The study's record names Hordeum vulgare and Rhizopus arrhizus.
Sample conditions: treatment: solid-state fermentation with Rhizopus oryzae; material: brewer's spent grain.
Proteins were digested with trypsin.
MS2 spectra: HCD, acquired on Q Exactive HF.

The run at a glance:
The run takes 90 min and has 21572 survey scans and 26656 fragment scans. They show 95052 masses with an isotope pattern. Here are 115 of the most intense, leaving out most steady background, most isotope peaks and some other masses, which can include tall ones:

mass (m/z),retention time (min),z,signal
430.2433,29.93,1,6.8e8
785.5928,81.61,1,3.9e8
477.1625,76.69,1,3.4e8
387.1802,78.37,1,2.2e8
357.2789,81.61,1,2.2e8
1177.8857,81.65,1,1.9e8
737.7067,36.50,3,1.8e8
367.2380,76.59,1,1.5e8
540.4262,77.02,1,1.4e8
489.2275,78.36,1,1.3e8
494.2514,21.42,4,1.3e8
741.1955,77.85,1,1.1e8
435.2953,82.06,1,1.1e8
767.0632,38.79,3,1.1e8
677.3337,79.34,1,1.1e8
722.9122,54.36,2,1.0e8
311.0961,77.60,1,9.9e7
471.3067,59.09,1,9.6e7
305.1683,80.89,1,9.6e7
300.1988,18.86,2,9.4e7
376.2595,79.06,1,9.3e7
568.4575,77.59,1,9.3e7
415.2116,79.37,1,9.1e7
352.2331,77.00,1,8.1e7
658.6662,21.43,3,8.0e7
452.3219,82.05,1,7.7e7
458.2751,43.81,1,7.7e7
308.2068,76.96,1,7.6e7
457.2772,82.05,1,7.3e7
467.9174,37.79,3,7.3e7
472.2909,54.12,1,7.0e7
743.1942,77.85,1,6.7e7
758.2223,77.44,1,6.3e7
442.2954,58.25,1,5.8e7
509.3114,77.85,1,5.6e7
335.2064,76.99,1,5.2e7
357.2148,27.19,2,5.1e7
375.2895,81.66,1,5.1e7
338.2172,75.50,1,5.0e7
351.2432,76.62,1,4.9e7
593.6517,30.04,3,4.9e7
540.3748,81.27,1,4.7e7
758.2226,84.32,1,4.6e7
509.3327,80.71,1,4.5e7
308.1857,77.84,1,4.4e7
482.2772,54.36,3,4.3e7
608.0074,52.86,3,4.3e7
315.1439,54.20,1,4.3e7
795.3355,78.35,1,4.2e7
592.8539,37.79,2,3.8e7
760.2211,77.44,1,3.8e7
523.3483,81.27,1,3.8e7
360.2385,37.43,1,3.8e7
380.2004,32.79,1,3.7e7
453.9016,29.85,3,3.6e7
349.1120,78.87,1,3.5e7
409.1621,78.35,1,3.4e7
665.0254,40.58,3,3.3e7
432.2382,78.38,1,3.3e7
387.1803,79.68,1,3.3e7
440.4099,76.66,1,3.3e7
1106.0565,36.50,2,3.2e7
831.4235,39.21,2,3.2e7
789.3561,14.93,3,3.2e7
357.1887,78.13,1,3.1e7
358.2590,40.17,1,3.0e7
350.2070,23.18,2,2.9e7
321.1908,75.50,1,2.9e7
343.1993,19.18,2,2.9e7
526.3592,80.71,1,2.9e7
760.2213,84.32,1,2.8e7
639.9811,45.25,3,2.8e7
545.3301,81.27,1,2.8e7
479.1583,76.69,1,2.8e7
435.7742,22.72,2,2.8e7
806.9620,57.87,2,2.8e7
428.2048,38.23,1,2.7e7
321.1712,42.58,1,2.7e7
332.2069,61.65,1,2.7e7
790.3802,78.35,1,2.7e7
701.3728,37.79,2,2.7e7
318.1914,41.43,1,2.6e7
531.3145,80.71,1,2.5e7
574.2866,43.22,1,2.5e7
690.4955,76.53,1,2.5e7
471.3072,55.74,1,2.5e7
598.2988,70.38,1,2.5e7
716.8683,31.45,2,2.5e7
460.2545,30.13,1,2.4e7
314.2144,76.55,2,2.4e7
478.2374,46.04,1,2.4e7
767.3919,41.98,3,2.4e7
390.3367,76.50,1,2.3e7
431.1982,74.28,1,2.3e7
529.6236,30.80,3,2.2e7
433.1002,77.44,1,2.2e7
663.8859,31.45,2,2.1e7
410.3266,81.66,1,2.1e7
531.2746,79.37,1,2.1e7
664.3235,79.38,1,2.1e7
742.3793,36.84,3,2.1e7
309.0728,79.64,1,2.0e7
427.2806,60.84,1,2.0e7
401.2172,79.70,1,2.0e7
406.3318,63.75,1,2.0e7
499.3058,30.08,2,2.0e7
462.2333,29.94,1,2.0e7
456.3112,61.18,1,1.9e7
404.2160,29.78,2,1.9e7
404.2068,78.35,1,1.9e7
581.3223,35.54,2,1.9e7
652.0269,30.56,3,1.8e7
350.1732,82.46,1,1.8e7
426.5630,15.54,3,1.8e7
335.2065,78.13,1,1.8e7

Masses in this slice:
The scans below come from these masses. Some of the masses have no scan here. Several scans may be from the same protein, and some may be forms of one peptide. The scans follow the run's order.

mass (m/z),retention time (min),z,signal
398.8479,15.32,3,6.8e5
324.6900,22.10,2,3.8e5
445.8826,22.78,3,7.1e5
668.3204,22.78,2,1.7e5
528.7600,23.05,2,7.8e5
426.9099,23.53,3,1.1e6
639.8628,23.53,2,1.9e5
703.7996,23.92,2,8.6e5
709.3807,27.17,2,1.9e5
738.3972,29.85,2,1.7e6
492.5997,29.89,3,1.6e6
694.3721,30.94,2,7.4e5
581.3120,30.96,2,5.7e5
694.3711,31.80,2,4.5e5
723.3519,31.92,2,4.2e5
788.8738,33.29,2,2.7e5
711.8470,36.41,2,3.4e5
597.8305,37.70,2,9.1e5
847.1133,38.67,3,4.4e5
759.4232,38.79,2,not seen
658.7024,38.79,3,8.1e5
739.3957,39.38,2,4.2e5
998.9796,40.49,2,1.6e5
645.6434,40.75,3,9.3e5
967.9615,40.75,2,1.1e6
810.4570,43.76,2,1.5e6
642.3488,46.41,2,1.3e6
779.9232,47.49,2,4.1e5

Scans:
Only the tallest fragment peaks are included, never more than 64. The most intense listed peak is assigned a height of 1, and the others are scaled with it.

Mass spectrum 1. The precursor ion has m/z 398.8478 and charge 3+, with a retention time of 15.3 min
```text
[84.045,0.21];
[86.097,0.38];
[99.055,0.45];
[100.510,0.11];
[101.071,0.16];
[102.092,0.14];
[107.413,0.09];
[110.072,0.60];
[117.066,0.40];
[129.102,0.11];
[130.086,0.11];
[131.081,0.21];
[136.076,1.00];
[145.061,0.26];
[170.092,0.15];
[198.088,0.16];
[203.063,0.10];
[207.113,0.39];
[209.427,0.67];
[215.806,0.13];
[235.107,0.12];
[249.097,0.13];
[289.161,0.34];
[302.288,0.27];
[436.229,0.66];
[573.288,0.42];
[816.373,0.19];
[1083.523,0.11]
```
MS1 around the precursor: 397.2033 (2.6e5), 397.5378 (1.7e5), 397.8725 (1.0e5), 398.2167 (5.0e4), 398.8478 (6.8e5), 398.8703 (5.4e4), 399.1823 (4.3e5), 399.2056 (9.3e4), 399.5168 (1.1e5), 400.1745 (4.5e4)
What each peak is:
y3: 289.161
y4: 436.229
y5: 573.288
y7: 816.373
b2: 145.061
b3-H2O: 198.088
a2: 117.066
internal AY-CO: 207.113
internal AY: 235.107
immonium Q-NH3: 84.045
immonium Q: 101.071
immonium H: 110.072
immonium Y: 136.076
Rank 1: GSAYDQHFGGR 99%

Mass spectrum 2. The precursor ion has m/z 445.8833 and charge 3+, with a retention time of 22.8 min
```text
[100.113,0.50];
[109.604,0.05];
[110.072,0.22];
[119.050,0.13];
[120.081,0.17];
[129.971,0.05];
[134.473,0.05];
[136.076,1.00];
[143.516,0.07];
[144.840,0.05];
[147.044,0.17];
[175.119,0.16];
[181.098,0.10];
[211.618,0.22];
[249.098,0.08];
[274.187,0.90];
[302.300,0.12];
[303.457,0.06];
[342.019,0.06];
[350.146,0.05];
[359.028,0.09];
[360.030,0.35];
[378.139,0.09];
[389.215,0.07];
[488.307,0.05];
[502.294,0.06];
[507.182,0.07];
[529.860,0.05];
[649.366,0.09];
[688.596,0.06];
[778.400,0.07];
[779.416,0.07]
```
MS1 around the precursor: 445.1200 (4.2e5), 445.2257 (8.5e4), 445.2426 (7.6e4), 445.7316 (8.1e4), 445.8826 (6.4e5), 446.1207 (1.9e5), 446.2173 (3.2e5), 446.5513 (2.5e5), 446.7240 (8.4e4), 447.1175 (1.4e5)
What each peak is:
y1: 175.119
y2: 274.187
y3: 389.215
y4: 502.294
y5: 649.366
y6: 778.400
immonium H: 110.072
immonium F: 120.081
immonium Y: 136.076
Rank 1: YQEHEFIDVR 99%

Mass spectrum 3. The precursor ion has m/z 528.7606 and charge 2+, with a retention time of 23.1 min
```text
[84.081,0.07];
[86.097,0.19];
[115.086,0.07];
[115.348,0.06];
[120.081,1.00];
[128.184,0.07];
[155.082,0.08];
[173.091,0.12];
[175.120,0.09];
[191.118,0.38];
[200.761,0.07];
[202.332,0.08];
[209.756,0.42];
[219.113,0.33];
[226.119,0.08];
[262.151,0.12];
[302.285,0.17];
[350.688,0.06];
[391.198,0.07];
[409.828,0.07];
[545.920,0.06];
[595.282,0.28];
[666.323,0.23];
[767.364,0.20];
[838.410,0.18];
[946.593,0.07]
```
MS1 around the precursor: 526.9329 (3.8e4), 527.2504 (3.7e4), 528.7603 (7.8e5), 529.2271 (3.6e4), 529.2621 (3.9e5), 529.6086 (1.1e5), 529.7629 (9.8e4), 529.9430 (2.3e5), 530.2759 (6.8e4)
What each peak is:
y1: 175.120
y2: 262.151
y5: 595.282
y7: 767.364
y8: 838.410
b2: 219.113
b4: 391.198
b7: 666.323
a2: 191.118
internal AT-H2O: 155.082
internal AT: 173.091
immonium F: 120.081
Rank 1: FAATAGFESR 99%

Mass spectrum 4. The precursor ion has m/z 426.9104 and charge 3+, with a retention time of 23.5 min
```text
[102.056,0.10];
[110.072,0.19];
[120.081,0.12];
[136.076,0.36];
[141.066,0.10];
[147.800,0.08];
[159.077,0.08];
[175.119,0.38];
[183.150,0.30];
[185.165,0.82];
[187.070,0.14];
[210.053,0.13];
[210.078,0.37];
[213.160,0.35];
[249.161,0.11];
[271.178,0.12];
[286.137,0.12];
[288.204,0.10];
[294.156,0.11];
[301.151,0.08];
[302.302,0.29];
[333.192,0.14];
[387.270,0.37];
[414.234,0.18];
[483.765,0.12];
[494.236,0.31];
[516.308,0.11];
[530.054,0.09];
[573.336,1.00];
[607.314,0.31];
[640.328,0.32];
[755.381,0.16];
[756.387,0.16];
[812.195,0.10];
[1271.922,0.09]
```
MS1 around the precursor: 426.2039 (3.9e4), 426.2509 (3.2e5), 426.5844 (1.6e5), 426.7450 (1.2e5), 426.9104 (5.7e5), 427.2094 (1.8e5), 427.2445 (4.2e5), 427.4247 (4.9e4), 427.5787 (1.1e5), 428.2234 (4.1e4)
What each peak is:
y1: 175.119
y2: 288.204
y3: 387.270
y4: 516.308
y5: 573.336
b3: 294.156
b5: 494.236
b6: 607.314
y2-NH3: 271.178
internal VGE: 286.137
immonium E: 102.056
immonium H: 110.072
Rank 1: VGHAELVGEVIR 99%

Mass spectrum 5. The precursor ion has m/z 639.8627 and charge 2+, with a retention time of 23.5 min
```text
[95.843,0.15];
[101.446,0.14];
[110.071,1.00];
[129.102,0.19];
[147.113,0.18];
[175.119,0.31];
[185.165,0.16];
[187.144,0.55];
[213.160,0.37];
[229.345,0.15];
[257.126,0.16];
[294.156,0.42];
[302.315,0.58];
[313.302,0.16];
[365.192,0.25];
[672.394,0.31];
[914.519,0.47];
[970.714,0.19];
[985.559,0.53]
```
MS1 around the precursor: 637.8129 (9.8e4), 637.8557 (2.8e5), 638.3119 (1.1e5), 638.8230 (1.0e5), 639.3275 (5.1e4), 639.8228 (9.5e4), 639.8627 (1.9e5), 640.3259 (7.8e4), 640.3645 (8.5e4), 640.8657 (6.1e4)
What each peak is:
y1: 175.119
y6: 672.394
y8: 914.519
y9: 985.559
b3: 294.156
b4: 365.192
a2: 129.102
internal LV-CO: 185.165
internal LV: 213.160
immonium H: 110.071
Rank 1: VGHAELVGEVIR 90%

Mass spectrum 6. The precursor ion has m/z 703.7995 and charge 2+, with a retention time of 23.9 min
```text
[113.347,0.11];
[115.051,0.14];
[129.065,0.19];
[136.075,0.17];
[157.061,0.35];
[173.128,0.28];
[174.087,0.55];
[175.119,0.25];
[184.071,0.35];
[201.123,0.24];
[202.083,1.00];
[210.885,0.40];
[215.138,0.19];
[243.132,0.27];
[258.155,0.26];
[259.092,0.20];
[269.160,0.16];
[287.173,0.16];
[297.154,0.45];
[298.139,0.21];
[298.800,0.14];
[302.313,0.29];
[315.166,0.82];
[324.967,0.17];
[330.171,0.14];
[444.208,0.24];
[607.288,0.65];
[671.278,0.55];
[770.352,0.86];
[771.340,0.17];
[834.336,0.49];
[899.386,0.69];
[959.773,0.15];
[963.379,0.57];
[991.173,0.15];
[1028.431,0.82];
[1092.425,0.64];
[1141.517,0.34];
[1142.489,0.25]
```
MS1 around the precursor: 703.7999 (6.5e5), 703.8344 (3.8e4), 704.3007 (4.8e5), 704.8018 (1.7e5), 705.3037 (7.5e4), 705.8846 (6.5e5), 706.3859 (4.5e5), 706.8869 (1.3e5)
What each peak is:
y1: 175.119
y5: 671.278
y6: 834.336
y7: 963.379
y8: 1092.425
b2: 202.083
b3: 315.166
b4: 444.208
y2-CH4SO: 258.155
y7-CH4SO: 899.386
y8-CH4SO: 1028.431
y9-CH4SO: 1141.517
b2-H2O: 184.071
b3-H2O: 297.154
b3-NH3: 298.139
a2: 174.087
a3: 287.173
internal SL-CO: 173.128
internal SL: 201.123
internal LE-CO: 215.138
internal LE: 243.132
internal EE: 259.092
immonium Y: 136.075
Rank 1: NSLEEYGYEM(ox)R 99%

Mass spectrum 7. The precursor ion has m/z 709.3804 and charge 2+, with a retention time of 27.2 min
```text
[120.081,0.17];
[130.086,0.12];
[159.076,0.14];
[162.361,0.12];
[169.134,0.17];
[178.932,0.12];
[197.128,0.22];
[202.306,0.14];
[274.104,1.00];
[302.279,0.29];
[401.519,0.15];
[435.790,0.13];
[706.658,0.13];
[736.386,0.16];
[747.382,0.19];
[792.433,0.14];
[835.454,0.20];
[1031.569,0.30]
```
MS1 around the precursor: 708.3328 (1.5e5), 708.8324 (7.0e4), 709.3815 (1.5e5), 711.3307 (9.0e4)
What each peak is:
y8: 736.386
y9: 835.454
y11: 1031.569
b2: 159.076
b3: 274.104
y1-NH3: 130.086
internal PV-CO: 169.134
internal PV: 197.128
Rank 1: TGDLPVVSGSTGISK 90%

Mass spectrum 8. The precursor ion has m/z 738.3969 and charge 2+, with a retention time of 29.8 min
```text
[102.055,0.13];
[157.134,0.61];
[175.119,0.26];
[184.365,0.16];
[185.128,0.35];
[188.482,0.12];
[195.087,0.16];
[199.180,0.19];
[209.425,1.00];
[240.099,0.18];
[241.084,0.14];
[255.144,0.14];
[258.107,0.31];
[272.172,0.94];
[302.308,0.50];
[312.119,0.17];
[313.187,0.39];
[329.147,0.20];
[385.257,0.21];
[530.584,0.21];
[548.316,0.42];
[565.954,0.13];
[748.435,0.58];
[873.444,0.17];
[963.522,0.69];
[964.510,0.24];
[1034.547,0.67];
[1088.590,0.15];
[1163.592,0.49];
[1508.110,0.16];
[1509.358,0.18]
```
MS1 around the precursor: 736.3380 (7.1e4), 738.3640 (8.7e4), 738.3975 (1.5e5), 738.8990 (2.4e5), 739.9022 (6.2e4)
What each peak is:
y1: 175.119
y2: 272.172
y3: 385.257
y4: 548.316
y6: 748.435
y8: 963.522
y10: 1163.592
b2: 185.128
b3: 313.187
y2-NH3: 255.144
a2: 157.134
internal QE-H2O: 240.099
internal QE: 258.107
internal QEA: 329.147
immonium E: 102.055
Rank 1: AIQEASQSIYIPR 99%

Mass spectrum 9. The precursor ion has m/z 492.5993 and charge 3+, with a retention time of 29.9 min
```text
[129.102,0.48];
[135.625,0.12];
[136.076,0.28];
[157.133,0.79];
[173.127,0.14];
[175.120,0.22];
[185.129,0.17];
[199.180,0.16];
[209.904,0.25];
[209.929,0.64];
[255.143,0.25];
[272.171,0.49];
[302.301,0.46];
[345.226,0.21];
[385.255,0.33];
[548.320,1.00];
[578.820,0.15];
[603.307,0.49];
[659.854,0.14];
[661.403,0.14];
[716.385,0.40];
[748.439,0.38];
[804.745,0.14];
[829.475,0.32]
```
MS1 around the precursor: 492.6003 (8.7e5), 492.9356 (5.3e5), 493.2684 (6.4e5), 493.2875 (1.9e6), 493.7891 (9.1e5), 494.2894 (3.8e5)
Same neutral mass as scan 8, in a different charge state and at about the same time. Shared peaks include that scan's b2, y1, y2, y3, y4 and y6.
What each peak is:
y1: 175.120
y2: 272.171
y3: 385.255
y4: 548.320
y5: 661.403
y6: 748.439
b2: 185.129
y2-NH3: 255.143
a2: 157.133
immonium Y: 136.076
Rank 1: AIQEASQSIYIPR 99%

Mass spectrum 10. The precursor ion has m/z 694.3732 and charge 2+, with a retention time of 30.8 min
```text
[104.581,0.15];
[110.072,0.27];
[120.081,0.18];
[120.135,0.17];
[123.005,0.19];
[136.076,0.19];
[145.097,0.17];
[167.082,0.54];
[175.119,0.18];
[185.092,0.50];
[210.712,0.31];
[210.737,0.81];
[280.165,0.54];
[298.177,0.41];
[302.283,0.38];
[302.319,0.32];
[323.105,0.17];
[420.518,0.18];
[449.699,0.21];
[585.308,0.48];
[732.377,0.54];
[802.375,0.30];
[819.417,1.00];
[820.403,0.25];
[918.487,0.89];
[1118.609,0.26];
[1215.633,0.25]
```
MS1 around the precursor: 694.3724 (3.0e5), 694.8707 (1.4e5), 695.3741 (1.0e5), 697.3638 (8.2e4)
What each peak is:
y1: 175.119
y5: 585.308
y6: 732.377
y7: 819.417
y8: 918.487
y10: 1118.609
y11: 1215.633
y7-NH3: 802.375
a2: 145.097
internal PS-H2O: 167.082
internal PS: 185.092
internal PSL-H2O: 280.165
internal PSL: 298.177
immonium F: 120.081
Rank 1: ATPSLVSFGPQQR 50% or ATPSIVSFGPQQR 50%
These differ only by I and L, which have the same mass.

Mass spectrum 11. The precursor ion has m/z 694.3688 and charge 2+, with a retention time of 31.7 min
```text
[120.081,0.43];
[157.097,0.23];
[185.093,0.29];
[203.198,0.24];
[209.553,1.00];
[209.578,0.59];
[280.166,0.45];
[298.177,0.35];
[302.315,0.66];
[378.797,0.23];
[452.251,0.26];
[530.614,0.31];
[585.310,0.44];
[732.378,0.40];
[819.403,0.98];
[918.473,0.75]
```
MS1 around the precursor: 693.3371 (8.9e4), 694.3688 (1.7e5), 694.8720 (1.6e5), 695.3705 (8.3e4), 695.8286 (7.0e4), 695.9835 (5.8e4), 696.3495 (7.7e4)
What each peak is:
y5: 585.310
y6: 732.378
y7: 819.403
y8: 918.473
b5-H2O: 452.251
internal PS-CO: 157.097
internal PS: 185.093
internal PSL-H2O: 280.166
internal PSL: 298.177
immonium F: 120.081
Rank 1: ATPSLVSFGPQQR 45% or ATPSIVSFGPQQR 45%
These differ only by I and L, which have the same mass.

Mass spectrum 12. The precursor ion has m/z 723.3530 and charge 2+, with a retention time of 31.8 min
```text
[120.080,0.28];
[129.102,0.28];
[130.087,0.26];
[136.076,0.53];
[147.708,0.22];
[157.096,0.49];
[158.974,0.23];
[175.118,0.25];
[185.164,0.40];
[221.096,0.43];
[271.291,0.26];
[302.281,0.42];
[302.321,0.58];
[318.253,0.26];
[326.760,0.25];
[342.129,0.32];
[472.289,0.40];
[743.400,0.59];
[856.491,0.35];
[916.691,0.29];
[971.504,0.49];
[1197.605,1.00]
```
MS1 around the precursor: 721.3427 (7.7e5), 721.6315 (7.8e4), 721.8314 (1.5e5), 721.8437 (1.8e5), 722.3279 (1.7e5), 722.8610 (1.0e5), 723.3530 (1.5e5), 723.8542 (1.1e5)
What each peak is:
y1: 175.118
y4: 472.289
y7: 743.400
y8: 856.491
y9: 971.504
y11: 1197.605
a2: 221.096
internal GV-CO: 129.102
internal GV: 157.096
internal PED: 342.129
Rank 1: M(ox)TPEDLGVDISPR 99%

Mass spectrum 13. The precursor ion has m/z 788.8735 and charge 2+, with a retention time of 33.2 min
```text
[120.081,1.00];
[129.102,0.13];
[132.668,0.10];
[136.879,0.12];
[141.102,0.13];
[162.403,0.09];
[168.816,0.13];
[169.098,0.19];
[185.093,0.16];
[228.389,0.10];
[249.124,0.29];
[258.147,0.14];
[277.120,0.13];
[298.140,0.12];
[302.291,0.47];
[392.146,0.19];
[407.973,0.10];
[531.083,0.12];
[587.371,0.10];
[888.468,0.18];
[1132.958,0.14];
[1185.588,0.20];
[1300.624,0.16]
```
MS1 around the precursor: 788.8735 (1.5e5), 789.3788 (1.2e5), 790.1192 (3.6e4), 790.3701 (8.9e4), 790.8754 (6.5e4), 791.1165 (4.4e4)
What each peak is:
y5: 587.371
y8: 888.468
y11: 1185.588
y12: 1300.624
b2: 277.120
b3: 392.146
y1-H2O: 129.102
y2-H2O: 258.147
a2: 249.124
internal PA-CO: 141.102
internal PA: 169.098
internal PAE: 298.140
immonium F: 120.081
Rank 1: FEDPAEGEDVLVEK 90%

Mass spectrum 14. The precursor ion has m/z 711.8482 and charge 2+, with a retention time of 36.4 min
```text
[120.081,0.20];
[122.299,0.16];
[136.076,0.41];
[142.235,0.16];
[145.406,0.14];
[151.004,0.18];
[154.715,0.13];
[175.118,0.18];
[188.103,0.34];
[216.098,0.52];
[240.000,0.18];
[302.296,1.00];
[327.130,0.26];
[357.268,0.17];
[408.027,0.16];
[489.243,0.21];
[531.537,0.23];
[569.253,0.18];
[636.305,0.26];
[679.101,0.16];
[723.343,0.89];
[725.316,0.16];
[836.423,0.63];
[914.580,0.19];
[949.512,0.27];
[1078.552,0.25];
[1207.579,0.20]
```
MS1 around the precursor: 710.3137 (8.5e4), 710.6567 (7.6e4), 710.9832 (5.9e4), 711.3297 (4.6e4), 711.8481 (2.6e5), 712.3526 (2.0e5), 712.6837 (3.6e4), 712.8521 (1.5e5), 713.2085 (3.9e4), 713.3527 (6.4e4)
What each peak is:
y1: 175.118
y4: 489.243
y5: 636.305
y6: 723.343
y7: 836.423
y8: 949.512
y9: 1078.552
y10: 1207.579
b2: 216.098
b3-H2O: 327.130
b5-H2O: 569.253
a2: 188.103
immonium F: 120.081
Rank 1: NTEELLSFANER 99%

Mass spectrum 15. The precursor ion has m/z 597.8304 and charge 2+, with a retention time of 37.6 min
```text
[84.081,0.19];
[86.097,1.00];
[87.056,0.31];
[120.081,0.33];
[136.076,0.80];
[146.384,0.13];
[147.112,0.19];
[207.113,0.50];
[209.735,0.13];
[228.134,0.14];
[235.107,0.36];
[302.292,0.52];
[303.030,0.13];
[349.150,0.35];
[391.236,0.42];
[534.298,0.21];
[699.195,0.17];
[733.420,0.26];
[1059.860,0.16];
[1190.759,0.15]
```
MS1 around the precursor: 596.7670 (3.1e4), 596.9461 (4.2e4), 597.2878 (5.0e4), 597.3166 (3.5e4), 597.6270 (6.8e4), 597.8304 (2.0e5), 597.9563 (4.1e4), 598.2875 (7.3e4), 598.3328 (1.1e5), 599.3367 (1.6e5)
What each peak is:
y1: 147.112
y3: 391.236
y7: 733.420
b2: 235.107
b3: 349.150
a2: 207.113
internal NI: 228.134
immonium K-NH3: 84.081
immonium L/I: 86.097
immonium N: 87.056
immonium F: 120.081
immonium Y: 136.076
Rank 1: AYNIIAASPFK 80%

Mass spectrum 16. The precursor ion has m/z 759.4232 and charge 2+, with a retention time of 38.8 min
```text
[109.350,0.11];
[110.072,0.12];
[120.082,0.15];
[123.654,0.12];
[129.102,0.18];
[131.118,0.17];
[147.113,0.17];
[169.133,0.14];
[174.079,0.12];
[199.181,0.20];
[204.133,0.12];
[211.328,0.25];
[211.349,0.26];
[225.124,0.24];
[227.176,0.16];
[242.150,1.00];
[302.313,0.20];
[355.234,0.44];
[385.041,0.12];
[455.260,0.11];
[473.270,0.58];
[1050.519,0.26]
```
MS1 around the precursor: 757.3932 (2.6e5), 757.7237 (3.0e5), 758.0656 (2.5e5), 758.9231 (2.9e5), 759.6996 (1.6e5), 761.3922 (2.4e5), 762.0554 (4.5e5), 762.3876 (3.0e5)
What each peak is:
y1: 147.113
y2: 204.133
y5: 473.270
b2: 242.150
b3: 355.234
y1-H2O: 129.102
y5-H2O: 455.260
b2-NH3: 225.124
internal LI-CO: 199.181
internal LI: 227.176
immonium F: 120.082
Rank 1: IQLIEAGAFTPTAGK picked at isotope +1 90%

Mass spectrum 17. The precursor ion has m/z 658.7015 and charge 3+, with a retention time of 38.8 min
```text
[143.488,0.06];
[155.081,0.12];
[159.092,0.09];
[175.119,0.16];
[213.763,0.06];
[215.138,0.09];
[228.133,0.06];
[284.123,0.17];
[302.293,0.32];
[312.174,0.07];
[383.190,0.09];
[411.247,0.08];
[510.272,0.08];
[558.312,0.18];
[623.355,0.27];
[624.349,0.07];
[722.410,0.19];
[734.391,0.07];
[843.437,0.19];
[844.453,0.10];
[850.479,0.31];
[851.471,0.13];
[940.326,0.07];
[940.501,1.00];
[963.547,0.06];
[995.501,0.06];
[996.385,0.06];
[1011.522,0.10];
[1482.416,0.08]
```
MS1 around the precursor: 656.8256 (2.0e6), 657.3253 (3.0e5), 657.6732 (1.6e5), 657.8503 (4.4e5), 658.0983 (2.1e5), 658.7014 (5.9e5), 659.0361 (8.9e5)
What each peak is:
y1: 175.119
y2: 312.174
y3: 411.247
y4: 558.312
y7: 843.437
y8: 940.501
y9: 1011.522
b5: 510.272
b6: 623.355
b7: 722.410
b8: 850.479
b9: 963.547
internal PG: 155.081
internal VQ: 228.133
internal PGE: 284.123
internal PGEV: 383.190
Rank 1: VPANQLVQLAPGEVFVHR 98%

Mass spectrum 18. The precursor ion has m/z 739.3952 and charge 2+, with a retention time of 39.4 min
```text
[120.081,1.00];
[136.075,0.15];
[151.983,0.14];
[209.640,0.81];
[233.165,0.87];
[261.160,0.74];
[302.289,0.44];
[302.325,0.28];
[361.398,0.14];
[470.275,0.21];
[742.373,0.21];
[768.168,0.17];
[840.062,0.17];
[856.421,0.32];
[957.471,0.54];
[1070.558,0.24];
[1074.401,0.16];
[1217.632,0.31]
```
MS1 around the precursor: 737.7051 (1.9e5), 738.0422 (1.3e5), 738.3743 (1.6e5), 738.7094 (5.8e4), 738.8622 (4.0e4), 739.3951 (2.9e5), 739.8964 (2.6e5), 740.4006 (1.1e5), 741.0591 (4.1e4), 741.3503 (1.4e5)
What each peak is:
y4: 470.275
y7: 742.373
y8: 856.421
y9: 957.471
y10: 1070.558
y11: 1217.632
b2: 261.160
a2: 233.165
immonium F: 120.081
Rank 1: FLFLTNNSAPTPR 99%

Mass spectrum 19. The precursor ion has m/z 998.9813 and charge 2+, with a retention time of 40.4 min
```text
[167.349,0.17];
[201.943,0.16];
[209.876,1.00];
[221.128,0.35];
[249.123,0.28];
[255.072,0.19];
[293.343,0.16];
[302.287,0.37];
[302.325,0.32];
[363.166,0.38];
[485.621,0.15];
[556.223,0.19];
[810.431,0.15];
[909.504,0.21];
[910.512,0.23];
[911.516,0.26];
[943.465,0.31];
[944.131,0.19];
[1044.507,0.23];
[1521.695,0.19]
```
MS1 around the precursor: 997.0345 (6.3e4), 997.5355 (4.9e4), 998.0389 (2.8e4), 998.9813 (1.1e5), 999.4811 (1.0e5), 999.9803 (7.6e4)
What each peak is:
y8: 943.465
y9: 1044.507
y13: 1521.695
b2: 249.123
b3: 363.166
a2: 221.128
internal PEEEA: 556.223
Rank 1: TFNITNDFTPEEEAQIK 90%

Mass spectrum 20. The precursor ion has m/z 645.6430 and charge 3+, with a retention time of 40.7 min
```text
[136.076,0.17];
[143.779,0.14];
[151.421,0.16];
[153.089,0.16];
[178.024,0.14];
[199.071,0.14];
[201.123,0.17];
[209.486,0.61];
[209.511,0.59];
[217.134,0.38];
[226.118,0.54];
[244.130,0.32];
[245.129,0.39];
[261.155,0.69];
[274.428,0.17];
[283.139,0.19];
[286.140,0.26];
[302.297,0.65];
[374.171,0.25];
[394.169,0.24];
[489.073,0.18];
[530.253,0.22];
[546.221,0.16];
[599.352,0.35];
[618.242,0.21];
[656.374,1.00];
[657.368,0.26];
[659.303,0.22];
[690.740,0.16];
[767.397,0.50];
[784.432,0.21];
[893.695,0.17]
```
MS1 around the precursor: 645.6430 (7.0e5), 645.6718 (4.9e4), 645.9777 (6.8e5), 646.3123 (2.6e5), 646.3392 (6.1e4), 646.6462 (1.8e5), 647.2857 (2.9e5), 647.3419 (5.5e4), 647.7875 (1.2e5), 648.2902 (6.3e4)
What each peak is:
y2: 261.155
y5: 599.352
y6: 656.374
y7: 784.432
b3: 286.140
b6: 659.303
y2-NH3: 244.130
y7-NH3: 767.397
internal QGP: 283.139
internal PFE: 374.171
internal PFEED: 618.242
Rank 1: IGDPFEEDTFQGPQINK 90%

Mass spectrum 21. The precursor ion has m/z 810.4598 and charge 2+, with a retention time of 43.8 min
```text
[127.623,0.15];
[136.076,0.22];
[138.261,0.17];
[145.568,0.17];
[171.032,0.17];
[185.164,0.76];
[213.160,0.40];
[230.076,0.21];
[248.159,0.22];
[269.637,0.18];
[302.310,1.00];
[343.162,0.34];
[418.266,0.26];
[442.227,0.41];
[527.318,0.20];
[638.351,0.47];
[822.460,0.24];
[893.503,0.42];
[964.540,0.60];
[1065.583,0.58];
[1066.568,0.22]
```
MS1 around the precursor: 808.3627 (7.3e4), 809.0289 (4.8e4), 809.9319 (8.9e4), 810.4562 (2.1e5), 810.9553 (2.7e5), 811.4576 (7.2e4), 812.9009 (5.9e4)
What each peak is:
y2: 248.159
y4: 418.266
y6: 638.351
y8: 822.460
y9: 893.503
y10: 964.540
y11: 1065.583
b2: 213.160
b4: 442.227
a2: 185.164
internal ND: 230.076
internal NDL: 343.162
immonium Y: 136.076
Rank 1: LVNDLTAAALGYGITK 90%

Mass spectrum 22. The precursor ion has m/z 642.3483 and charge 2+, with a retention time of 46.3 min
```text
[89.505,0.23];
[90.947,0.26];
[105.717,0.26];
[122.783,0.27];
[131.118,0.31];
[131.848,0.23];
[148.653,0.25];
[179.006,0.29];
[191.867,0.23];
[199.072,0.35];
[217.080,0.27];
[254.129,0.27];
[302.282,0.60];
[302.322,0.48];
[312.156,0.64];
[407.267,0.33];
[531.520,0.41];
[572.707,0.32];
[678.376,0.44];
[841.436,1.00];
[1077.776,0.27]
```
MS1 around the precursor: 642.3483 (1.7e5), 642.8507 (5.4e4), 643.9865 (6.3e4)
What each peak is:
y3: 407.267
y6: 678.376
y7: 841.436
b2: 217.080
b2-H2O: 199.072
b3-H2O: 312.156
Rank 1: ESLIYAAEFLK 90%

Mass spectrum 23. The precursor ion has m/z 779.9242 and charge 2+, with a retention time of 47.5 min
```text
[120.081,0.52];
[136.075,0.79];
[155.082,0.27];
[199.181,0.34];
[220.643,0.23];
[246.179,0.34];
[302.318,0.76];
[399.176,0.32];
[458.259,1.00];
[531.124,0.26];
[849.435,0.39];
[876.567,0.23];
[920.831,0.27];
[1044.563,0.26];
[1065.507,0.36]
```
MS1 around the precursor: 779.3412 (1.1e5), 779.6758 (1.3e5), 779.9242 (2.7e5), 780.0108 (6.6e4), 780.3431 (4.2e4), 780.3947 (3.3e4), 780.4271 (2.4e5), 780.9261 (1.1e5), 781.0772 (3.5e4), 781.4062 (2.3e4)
What each peak is:
y2: 246.179
y4: 458.259
y7: 849.435
y9: 1065.507
a2: 199.181
internal GP: 155.082
immonium Y: 136.075
Rank 1: ILGPLSEYIDPDVK 90%

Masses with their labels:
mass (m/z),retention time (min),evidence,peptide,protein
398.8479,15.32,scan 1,GSAYDQHFGGR,Heat shock protein 70 (A0A9P7CEK9)
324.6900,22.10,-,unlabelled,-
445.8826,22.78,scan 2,YQEHEFIDVR,"Cytochrome b-c1 complex subunit 2, mitochondrial (A0A9P6YAP9)"
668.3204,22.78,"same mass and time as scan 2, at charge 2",YQEHEFIDVR,"Cytochrome b-c1 complex subunit 2, mitochondrial (A0A9P6YAP9)"
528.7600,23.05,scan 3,FAATAGFESR,"Cytochrome b-c1 complex subunit 2, mitochondrial (A0A9P6YAP9)"
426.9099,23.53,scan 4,VGHAELVGEVIR,V-type proton ATPase catalytic subunit A (A0A9P6X7Z6)
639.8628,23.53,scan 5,VGHAELVGEVIR,V-type proton ATPase catalytic subunit A (A0A9P6X7Z6)
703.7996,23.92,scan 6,NSLEEYGYEM(ox)R,Heat shock protein 70 (A0A9P7CEK9)
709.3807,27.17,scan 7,TGDLPVVSGSTGISK,Heat shock protein 70 (A0A9P7CEK9)
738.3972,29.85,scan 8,AIQEASQSIYIPR,V-type proton ATPase catalytic subunit A (A0A9P6X7Z6)
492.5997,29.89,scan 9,AIQEASQSIYIPR,V-type proton ATPase catalytic subunit A (A0A9P6X7Z6)
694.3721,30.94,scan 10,ATPSLVSFGPQQR (I or L uncertain),Heat shock protein 70 (A0A9P7CEK9)
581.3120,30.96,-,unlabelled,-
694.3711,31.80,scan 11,ATPSLVSFGPQQR (I or L uncertain),Heat shock protein 70 (A0A9P7CEK9)
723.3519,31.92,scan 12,M(ox)TPEDLGVDISPR,Probable electron transfer flavoprotein subunit beta (A0A9P7BUX0)
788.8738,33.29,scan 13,FEDPAEGEDVLVEK,a variant or close relative of V-type proton ATPase catalytic subunit A (A0A9P6X7Z6)
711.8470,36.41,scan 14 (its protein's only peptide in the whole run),NTEELLSFANER,PCI domain-containing protein (A0A9P7CEU5) (rests on one peptide)
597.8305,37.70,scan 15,AYNIIAASPFK (uncertain),"glucan 1,3-beta-glucosidase (A0A9P6YJV1), if the peptide is right"
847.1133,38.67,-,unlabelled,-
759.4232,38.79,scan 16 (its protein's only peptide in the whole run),IQLIEAGAFTPTAGK picked at isotope +1,PCI domain-containing protein (A0A9P7CEU5) (rests on one peptide)
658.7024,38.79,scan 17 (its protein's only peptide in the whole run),VPANQLVQLAPGEVFVHR,Carbonic anhydrase (A0A9P7C6E5) (rests on one peptide)
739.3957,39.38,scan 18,FLFLTNNSAPTPR,4-nitrophenylphosphatase (A0A9P7C921)
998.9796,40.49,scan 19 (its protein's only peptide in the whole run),TFNITNDFTPEEEAQIK,E3 ubiquitin ligase complex SCF subunit (A0A9P6XZN7) (rests on one peptide)
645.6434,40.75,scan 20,IGDPFEEDTFQGPQINK,Aldehyde dehydrogenase domain-containing protein (A0A9P6Y585)
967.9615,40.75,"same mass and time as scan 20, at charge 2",IGDPFEEDTFQGPQINK,Aldehyde dehydrogenase domain-containing protein (A0A9P6Y585)
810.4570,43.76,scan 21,LVNDLTAAALGYGITK,Heat shock protein 70 (A0A9P7CEK9)
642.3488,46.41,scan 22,ESLIYAAEFLK,"Cytochrome b-c1 complex subunit 2, mitochondrial (A0A9P6YAP9)"
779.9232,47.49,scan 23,ILGPLSEYIDPDVK,a variant or close relative of Heat shock protein 70 (A0A9P7CEK9)

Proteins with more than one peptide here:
- Scans 1, 6, 7, 10, 11, 21 and 23: 6 peptides of Heat shock protein 70 (G6F51_003227, A0A9P7CEK9) or of its close relatives.
- Scans 2, 3 and 22: 3 peptides of Cytochrome b-c1 complex subunit 2, mitochondrial (G6F51_006845, A0A9P6YAP9). These scans cover residues 106-116, 135-144 and 357-366 of its 431 residues.
- Scans 4, 5, 8, 9 and 13: 3 peptides of V-type proton ATPase catalytic subunit A (G6F64_006839, A0A9P6X7Z6) or of its close relatives.
- Scans 14 and 16: 2 peptides of PCI domain-containing protein (G6F51_002586, A0A9P7CEU5). These scans cover residues 36-50 and 210-221 of its 387 residues.